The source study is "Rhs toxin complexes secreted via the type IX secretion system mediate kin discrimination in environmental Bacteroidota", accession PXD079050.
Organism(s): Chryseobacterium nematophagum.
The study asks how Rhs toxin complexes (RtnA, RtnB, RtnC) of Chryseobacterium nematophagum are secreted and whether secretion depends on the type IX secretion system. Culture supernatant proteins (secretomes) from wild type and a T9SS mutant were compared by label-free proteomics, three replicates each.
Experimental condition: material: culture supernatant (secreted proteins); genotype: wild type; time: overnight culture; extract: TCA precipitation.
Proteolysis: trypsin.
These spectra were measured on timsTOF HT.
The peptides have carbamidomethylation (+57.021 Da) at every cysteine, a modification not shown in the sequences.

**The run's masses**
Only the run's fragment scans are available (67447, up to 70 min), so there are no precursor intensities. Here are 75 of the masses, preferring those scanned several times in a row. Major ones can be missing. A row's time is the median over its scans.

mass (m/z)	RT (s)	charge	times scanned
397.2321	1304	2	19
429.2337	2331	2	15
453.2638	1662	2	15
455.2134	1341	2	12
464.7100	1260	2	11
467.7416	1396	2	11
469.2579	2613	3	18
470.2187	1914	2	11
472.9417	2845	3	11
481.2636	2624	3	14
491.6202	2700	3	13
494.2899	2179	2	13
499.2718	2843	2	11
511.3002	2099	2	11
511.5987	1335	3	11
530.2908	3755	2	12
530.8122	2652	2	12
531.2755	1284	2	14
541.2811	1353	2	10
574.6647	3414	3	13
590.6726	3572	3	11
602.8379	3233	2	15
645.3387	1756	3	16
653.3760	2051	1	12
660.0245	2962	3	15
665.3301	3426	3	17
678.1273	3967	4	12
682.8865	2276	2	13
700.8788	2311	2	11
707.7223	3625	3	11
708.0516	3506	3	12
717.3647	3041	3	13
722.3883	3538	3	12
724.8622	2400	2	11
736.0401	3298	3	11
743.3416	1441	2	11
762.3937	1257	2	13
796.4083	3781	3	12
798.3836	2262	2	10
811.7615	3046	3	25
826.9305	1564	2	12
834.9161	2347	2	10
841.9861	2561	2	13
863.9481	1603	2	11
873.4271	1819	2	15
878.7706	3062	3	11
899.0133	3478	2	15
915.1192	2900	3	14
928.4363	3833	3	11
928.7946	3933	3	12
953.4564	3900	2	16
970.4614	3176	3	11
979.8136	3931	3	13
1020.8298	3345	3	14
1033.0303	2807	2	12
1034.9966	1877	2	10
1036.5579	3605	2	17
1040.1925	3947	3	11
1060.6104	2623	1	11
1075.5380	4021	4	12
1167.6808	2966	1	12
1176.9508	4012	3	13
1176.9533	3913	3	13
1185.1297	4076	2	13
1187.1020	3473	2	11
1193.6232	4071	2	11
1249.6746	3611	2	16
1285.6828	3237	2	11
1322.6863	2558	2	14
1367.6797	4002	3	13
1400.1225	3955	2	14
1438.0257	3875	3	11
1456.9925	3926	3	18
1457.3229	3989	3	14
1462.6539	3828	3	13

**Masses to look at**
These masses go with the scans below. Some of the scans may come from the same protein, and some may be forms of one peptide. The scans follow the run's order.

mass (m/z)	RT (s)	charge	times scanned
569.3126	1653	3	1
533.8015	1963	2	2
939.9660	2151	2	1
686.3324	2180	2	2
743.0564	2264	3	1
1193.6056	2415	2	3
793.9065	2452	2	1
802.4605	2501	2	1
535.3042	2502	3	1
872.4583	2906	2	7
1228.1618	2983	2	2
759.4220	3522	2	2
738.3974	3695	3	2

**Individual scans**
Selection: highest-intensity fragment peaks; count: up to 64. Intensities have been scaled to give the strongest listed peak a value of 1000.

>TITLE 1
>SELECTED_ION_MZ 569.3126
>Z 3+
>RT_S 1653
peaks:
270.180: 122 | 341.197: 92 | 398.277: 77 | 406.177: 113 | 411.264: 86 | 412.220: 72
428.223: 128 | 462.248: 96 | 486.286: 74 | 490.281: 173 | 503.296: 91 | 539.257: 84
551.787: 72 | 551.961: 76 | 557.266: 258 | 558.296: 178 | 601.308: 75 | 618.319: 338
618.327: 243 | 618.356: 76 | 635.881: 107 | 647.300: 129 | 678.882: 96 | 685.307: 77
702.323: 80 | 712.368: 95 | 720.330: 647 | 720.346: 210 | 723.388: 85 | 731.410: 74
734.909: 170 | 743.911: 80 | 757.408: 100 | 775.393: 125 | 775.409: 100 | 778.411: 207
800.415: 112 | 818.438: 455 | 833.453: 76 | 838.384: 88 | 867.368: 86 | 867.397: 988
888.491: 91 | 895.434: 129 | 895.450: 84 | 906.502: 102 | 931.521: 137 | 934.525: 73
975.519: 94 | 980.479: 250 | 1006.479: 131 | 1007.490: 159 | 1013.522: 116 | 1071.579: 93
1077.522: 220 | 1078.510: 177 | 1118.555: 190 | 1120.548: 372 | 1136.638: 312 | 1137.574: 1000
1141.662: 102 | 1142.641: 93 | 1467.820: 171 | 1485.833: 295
Assignment: GYESKPLLSIDKNNK
Estimated confidence: 99%
Competing matches: none in contention
Assigned peaks: int(PLLS) (411.264), y4 (503.296), y5 (618.319), b13++ (723.388), y6 (731.410), y13-NH3++ (734.909), b7 (775.393), y7 (818.438), b8 (888.491), y8 (931.521), b9 (975.519), b10-NH3 (1071.579), y10 (1141.662), y13-H2O (1467.820), y13 (1485.833)

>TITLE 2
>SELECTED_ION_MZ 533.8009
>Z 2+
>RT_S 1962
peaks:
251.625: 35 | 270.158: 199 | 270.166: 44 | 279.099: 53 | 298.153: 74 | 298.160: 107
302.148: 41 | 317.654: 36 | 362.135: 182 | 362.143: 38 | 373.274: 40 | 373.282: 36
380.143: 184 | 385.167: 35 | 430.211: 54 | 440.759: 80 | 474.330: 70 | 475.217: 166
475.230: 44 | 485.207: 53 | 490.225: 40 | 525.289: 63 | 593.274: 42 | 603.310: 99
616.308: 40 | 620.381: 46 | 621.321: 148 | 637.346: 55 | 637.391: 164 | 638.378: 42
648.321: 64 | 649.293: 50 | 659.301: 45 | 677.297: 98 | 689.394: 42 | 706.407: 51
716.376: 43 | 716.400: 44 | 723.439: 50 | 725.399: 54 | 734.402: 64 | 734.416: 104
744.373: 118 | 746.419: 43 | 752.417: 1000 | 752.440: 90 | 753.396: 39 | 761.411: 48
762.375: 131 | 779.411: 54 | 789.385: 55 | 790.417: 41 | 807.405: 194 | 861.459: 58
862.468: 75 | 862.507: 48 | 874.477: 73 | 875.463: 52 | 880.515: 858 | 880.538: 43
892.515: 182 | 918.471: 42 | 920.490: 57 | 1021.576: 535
Assignment: WKDYTLLK
Estimated confidence: 99%
Competing matches: none in contention
Assigned peaks: int(DY) (279.099), b2-NH3 (298.153), int(DYT-H2O) (362.135), y3 (373.282), int(DYT) (380.143), b3 (430.211), y7++ (440.759), y4 (474.330), precursor-NH3++ (525.289), b4 (593.274), y5 (637.391), b5-NH3 (677.297), y6-H2O (734.402), y6 (752.417), a6 (779.411), b6-H2O (789.385), b6 (807.405), y7-H2O (862.507), y7 (880.515), b7 (920.490)

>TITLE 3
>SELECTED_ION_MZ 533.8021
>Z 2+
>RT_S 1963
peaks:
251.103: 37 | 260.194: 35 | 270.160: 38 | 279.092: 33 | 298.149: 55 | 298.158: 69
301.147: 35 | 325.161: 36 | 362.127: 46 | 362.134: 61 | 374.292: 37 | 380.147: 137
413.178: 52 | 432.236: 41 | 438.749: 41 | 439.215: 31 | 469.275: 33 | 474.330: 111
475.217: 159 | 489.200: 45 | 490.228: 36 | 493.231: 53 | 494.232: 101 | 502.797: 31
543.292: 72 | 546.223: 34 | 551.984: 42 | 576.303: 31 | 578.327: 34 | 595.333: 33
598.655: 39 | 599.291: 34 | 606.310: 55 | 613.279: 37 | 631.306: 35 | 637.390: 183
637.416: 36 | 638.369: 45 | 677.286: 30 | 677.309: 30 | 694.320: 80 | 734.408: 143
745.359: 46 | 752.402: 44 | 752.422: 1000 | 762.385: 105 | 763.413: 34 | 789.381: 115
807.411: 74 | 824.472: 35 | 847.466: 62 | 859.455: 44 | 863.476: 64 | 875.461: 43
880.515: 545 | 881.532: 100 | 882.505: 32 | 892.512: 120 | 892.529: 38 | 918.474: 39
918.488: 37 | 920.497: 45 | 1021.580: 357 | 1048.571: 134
Same precursor as scan 2 and at about the same time. Recurring here: scan 2's b6, b7, y4, y5, y6 and y7.
Assignment: WKDYTLLK
Estimated confidence: 99%
Competing matches: none in contention
Assigned peaks: y2 (260.194), b2-NH3 (298.158), int(DYT-H2O) (362.134), int(DYT) (380.147), b3-NH3 (413.178), y4 (474.330), int(DYTL) (493.231), y5 (637.390), b5-NH3 (677.286), b5 (694.320), y6-H2O (734.408), y6 (752.422), b6-H2O (789.381), b6 (807.411), y7-NH3 (863.476), y7 (880.515), b7 (920.497)

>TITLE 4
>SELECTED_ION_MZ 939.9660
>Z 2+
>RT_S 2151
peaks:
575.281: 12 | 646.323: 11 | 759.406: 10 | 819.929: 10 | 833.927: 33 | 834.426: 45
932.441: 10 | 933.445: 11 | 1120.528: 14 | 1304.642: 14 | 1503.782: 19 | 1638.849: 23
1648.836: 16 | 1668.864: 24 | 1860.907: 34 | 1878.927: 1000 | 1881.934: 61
Assignment: no reliable match

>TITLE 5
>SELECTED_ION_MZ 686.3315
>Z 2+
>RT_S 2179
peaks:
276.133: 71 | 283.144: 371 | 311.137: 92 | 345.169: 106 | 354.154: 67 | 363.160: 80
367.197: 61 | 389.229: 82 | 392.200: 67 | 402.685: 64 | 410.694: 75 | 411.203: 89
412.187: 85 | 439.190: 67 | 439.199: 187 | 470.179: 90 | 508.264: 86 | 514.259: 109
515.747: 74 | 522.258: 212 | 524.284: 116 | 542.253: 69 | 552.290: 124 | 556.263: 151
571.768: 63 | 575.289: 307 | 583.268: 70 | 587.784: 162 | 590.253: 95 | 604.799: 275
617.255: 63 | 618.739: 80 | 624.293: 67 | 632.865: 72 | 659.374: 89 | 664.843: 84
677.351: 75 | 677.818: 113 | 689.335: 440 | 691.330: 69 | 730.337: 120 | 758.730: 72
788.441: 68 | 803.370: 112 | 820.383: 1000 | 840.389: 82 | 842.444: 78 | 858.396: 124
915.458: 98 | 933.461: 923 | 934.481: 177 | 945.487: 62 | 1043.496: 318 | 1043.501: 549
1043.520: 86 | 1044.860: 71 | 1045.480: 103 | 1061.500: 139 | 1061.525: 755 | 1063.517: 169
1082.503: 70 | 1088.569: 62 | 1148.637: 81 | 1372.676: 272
Assignment: YFQIMNSHFGK
Estimated confidence: 99%
Competing matches: none in contention
Assigned peaks: int(FQ) (276.133), a2 (283.144), b2 (311.137), y6++ (345.169), y7++ (410.694), a3 (411.203), b3 (439.199), int(MNSH) (470.179), y9-H2O++ (522.258), a4 (524.284), b4 (552.290), y5 (575.289), y10++ (604.799), precursor-NH3++ (677.818), y6 (689.335), y7 (820.383), y8-H2O (915.458), y8 (933.461), y9-H2O (1043.501), y9 (1061.525)

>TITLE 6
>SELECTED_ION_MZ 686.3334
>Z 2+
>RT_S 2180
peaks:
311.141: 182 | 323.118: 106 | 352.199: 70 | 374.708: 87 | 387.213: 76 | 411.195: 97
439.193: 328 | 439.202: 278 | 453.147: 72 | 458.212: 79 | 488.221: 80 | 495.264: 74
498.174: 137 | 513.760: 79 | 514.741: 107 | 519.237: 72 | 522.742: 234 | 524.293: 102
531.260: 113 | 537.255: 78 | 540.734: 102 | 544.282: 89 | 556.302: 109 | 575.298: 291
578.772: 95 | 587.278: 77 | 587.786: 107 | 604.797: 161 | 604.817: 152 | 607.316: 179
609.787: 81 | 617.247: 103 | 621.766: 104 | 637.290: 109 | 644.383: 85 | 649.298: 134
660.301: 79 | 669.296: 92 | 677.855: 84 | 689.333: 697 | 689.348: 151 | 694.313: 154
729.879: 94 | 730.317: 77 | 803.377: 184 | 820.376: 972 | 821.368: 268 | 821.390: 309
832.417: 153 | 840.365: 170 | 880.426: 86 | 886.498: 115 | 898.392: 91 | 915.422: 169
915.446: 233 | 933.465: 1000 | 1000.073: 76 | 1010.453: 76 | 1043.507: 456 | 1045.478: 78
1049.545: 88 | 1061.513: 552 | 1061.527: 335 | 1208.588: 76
Same precursor as scan 5 and at about the same time. The peaks in common include scan 5's b2, b3, y5, y6, y7, y8, y9 and y10++.
Assignment: YFQIMNSHFGK
Estimated confidence: 99%
Competing matches: none in contention
Assigned peaks: b2 (311.141), a3 (411.195), b3 (439.193), y9-NH3++ (522.742), y9++ (531.260), y5 (575.298), y10++ (604.797), y6 (689.333), y7 (820.376), y8-H2O (915.446), y8 (933.465), y9-H2O (1043.507), y9 (1061.513), y10 (1208.588)

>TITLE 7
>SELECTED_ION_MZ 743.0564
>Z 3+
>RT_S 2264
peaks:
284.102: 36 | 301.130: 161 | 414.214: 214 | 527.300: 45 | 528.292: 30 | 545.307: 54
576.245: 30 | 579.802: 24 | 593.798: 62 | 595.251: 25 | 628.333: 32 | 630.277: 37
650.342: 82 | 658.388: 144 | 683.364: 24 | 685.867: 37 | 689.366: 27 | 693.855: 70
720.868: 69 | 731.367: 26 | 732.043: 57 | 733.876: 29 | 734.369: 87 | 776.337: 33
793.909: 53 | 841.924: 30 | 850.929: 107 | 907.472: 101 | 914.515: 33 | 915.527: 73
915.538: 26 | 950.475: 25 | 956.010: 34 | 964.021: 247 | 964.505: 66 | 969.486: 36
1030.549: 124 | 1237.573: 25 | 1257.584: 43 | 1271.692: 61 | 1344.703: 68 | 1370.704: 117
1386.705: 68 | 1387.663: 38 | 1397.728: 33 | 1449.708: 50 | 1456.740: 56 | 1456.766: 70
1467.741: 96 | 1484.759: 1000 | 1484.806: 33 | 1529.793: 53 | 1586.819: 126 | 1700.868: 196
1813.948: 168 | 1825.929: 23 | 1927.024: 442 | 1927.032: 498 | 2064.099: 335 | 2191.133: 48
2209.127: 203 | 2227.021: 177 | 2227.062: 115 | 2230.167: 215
Assignment: YHLINGNASNLDEKLEQIR
Estimated confidence: 99%
Competing matches: none in contention
Assigned peaks: b2 (301.130), b3 (414.214), b4 (527.300), y4 (545.307), y5 (658.388), y14++ (793.909), b15++ (841.924), y15++ (850.929), y16++ (907.472), y7 (915.527), y17++ (964.021), y8 (1030.549), y11 (1344.703), y12-H2O (1397.728), y13 (1529.793), y14 (1586.819), y15 (1700.868), y16 (1813.948), y17 (1927.024), y18 (2064.099)

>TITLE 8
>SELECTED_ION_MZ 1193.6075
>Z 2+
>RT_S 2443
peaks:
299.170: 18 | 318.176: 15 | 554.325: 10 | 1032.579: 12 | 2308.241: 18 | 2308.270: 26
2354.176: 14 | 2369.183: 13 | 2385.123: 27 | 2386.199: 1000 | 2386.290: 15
Assignment: VAQLAAQYSEYEPVKGSFVNGK via the M+1 peak
Estimated confidence: 50%
Competing matches: VAQLAAQ(+0.98)YSEYEPVKGSFVNGK, probability 5%
Assigned peaks (top candidate): b3 (299.170), y3 (318.176), b6 (554.325), y10 (1032.579)

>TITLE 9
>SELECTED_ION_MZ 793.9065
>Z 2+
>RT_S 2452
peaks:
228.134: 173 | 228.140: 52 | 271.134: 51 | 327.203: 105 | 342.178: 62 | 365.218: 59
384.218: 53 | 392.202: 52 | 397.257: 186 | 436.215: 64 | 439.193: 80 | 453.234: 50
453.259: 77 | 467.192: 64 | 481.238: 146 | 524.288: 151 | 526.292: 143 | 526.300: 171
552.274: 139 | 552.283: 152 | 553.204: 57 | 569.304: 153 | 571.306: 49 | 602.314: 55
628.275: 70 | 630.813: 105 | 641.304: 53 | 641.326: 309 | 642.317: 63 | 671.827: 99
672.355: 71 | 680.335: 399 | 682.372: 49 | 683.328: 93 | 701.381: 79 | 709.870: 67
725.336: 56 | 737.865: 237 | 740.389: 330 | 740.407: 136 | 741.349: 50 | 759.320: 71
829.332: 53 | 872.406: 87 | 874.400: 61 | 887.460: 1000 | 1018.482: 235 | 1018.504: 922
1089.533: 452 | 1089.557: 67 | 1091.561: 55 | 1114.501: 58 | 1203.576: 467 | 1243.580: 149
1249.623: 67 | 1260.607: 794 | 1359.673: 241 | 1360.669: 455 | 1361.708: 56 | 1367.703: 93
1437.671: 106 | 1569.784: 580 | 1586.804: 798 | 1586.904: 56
Assignment: no peptide assigned

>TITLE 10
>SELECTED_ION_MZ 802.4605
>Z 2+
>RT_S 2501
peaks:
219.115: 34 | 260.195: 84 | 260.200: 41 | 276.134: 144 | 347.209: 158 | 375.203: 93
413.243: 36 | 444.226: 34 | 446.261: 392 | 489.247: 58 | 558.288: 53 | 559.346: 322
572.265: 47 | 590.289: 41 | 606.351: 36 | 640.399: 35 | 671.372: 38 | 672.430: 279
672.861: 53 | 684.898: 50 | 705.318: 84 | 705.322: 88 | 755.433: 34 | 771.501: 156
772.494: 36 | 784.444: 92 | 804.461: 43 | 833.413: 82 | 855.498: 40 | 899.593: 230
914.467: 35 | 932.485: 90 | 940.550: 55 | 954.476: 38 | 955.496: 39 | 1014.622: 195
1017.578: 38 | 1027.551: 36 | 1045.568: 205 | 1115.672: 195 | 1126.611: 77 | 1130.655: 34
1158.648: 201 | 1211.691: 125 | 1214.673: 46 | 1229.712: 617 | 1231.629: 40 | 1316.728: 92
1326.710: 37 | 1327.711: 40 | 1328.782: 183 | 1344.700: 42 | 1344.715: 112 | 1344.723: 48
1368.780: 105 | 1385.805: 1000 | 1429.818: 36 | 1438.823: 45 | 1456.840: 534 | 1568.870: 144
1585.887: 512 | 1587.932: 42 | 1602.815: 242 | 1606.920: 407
Assignment: FAGVNTDKVIIGELK
Estimated confidence: 99%
Competing matches: none in contention
Assigned peaks: b2 (219.115), y2 (260.195), b3 (276.134), a4 (347.209), b4 (375.203), int(IIGE) (413.243), y4 (446.261), b5 (489.247), y5 (559.346), b6 (590.289), y11-H2O++ (606.351), y6 (672.430), b13++ (672.861), y13-NH3++ (684.898), b7 (705.318), y7 (771.501), b8 (833.413), y8 (899.593), b9-H2O (914.467), b9 (932.485), y9 (1014.622), a10 (1017.578), b10-H2O (1027.551), b10 (1045.568), y10 (1115.672), a11 (1130.655), b11 (1158.648), y11-H2O (1211.691), y11 (1229.712), a13 (1316.728), b13-H2O (1326.710), b13-H2O M+1 (1327.711), y12 (1328.782), b13 (1344.715), y13-NH3 (1368.780), y13 (1385.805), y14-H2O (1438.823), y14 (1456.840)

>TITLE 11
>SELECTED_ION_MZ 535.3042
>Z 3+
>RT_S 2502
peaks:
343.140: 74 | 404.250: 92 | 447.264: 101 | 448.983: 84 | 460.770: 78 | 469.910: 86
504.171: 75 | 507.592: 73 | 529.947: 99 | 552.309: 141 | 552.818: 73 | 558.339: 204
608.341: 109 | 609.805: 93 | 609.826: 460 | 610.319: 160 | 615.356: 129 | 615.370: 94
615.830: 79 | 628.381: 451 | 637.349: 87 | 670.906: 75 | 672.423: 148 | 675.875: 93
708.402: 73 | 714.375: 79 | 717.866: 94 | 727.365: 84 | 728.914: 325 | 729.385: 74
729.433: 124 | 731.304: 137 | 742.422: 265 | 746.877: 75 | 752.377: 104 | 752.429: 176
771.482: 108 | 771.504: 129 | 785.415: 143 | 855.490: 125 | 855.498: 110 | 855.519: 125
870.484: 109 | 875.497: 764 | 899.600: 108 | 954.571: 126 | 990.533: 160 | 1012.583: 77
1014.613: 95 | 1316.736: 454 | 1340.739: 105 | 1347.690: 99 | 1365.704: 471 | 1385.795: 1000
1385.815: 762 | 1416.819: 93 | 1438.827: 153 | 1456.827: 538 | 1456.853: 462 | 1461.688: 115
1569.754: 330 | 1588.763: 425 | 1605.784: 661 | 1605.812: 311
The same neutral mass as scan 10, in a different charge state and at about the same time. Shared peaks include that scan's y6, y7, y8, y9, y13 and y14.
Assignment: FAGVNTDKVIIGELK
Estimated confidence: 99%
Competing matches: none in contention
Assigned peaks: y10++ (558.339), b12++ (608.341), y11++ (615.356), y6 (672.423), y14++ (728.914), y7 (771.504), y8 (899.600), y9 (1014.613), y13 (1385.795), y14-H2O (1438.827), y14 (1456.827)

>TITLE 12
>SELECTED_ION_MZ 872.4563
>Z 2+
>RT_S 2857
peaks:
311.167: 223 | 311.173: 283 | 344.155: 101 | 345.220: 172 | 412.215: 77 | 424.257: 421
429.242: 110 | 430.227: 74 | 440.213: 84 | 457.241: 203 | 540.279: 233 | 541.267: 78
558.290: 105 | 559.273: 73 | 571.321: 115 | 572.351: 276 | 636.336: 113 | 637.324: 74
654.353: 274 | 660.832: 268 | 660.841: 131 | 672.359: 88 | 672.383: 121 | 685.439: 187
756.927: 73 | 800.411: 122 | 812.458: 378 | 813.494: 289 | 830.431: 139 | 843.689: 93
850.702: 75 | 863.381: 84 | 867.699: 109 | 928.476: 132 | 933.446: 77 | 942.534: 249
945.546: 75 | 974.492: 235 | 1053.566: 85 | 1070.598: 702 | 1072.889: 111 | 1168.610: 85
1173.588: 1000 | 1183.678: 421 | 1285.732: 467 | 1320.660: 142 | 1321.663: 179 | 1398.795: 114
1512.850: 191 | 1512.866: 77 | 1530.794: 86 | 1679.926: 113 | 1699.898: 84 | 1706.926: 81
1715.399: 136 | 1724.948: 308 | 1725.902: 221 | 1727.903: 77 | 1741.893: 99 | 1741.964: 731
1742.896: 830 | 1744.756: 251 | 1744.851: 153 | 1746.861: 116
Assignment: not identified
Several fragments fit a peptide of similar m/z: TQNLTIQEQLNIGIR, charge 2, m/z 870.98; its peaks: b3 (344.155), b4 (457.241), b5 (558.290), y5 (572.351), y6 (685.439), y7 (813.494), b8 (928.476), y8 (942.534), y9 (1070.598), y10 (1183.678)

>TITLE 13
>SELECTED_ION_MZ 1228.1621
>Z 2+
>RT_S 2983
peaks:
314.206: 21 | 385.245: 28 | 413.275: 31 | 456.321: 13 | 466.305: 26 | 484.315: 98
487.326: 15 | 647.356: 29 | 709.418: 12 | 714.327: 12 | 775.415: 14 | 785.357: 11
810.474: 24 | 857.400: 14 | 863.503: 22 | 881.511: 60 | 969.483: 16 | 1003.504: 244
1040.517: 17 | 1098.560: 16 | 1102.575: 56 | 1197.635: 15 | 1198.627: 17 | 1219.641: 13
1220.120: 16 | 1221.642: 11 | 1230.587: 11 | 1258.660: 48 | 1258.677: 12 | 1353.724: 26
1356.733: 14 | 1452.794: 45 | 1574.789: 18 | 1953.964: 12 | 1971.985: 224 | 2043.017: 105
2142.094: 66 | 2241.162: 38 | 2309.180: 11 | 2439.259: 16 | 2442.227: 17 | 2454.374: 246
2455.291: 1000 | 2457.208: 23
Assignment: TLVVAPQTAGCVGVVPMQCLQVK
Estimated confidence: 75%
Competing matches: none in contention
Assigned peaks: b3 (314.206), b4 (413.275), a5 (456.321), b5-H2O (466.305), b5 (484.315), y4 (487.326), y5 (647.356), b7 (709.418), y6 (775.415), b8 (810.474), b9-H2O (863.503), b9 (881.511), y8 (1003.504), b11 (1098.560), y9 (1102.575), b12 (1197.635), precursor-NH3++ (1219.641), y11 (1258.660), b14 (1353.724), b15 (1452.794), y14 (1574.789), y18-H2O (1953.964), y18 (1971.985), y19 (2043.017), y20 (2142.094), y21 (2241.162), b22 (2309.180), precursor (2455.291)

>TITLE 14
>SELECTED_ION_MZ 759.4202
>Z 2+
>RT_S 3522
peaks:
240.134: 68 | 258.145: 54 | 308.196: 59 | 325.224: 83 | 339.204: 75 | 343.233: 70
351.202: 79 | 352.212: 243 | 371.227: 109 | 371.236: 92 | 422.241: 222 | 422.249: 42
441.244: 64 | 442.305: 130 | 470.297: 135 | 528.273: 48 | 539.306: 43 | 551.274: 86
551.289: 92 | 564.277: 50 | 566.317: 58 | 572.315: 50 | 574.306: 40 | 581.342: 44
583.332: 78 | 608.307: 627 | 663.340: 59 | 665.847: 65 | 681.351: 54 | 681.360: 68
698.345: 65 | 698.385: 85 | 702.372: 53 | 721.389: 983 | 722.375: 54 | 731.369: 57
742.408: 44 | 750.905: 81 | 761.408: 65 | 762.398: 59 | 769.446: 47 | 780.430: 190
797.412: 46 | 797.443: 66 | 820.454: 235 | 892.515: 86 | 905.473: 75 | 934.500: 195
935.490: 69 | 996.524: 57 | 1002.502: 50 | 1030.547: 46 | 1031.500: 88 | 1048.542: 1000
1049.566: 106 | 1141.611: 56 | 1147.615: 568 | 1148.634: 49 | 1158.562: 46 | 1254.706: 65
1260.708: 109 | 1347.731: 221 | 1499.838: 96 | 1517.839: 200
Assignment: GLSLVNNVLGEAFGK
Estimated confidence: 99%
Competing matches: none in contention
Assigned peaks: b3-H2O (240.134), b3 (258.145), a4 (343.233), y3 (351.202), b4 (371.227), y4 (422.241), int(LVNN) (441.244), a5 (442.305), b5 (470.297), y5 (551.289), y11++ (574.306), y6 (608.307), y13-NH3++ (665.847), b7-NH3 (681.360), b7 (698.385), y7 (721.389), precursor-NH3++ (750.905), b8-NH3 (780.430), b8 (797.443), y8 (820.454), b9-H2O (892.515), y9 (934.500), y10-H2O (1030.547), y10 (1048.542), y11 (1147.615), y12 (1260.708), y13 (1347.731), precursor (1517.839)

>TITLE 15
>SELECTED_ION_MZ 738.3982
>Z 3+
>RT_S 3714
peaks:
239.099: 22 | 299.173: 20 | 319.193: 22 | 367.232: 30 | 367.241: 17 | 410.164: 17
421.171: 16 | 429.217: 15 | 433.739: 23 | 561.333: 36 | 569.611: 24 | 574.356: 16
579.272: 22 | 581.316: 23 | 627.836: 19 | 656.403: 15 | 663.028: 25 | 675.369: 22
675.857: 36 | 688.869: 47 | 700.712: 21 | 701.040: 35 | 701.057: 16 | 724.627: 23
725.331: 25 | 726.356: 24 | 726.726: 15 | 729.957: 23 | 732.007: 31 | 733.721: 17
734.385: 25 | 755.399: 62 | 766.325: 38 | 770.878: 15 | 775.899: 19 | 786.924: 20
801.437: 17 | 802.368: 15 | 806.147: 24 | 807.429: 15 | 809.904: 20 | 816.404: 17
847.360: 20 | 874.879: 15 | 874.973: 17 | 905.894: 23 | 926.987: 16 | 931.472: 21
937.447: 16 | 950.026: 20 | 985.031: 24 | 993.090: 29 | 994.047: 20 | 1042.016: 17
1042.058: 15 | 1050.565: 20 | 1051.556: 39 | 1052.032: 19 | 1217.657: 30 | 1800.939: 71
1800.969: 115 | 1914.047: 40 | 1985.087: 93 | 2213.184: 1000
Assignment: IDAIN(+0.98)NLKDLQHYLLEATK
Estimated confidence: 40%
Competing matches: IDAINN(+0.98)LKDLQHYLLEATK, probability 30%
Assigned peaks (top candidate): y3 (319.193), b8-NH3++ (433.739), y5 (561.333), y6-H2O (656.403), b12++ (688.869), y18+++ (700.712), y18+++ M+1 (701.040), b7 (755.399), b15-NH3++ (874.973), y18-NH3++ (1042.058), y18++ (1050.565), y15 (1800.939), y16 (1914.047), y17 (1985.087)

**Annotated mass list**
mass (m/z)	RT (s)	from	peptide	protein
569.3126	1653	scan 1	GYESKPLLSIDKNNK	M1 family peptidase (A0A3M7LHB6)
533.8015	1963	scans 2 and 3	WKDYTLLK	M13 family peptidase (A0A3M7LC85)
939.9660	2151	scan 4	unlabelled	-
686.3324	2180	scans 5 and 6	YFQIMNSHFGK	M1 family peptidase (A0A3M7LHB6)
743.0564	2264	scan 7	YHLINGNASNLDEKLEQIR	M13 family peptidase (A0A3M7LC85)
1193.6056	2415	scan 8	VAQLAAQYSEYEPVKGSFVNGK via the M+1 peak (uncertain)	M13 family peptidase (A0A3M7LC85), if the peptide is right
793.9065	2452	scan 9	unlabelled	-
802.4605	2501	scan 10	FAGVNTDKVIIGELK	M13 family peptidase (A0A3M7LC85)
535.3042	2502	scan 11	FAGVNTDKVIIGELK	M13 family peptidase (A0A3M7LC85)
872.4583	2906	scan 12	unlabelled	-
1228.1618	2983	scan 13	TLVVAPQTAGCVGVVPMQCLQVK (uncertain)	-
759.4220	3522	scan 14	GLSLVNNVLGEAFGK	M13 family peptidase (A0A3M7LC85)
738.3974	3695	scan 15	IDAIN(+0.98)NLKDLQHYLLEATK (only a guess)	M13 family peptidase (A0A3M7LC85), if the peptide is right

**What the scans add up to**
- Scans 1, 5 and 6: 2 peptides of M1 family peptidase (D1632_02925, A0A3M7LHB6). These scans cover residues 233-247 and 304-314 of its 612 residues.
- Scans 2, 3, 7, 10, 11 and 14: 4 peptides of M13 family peptidase (D1632_14280, A0A3M7LC85). These scans cover residues 289-303, 326-344, 365-379 and 440-447 of its 698 residues. Scans 8 and 15 may belong here too.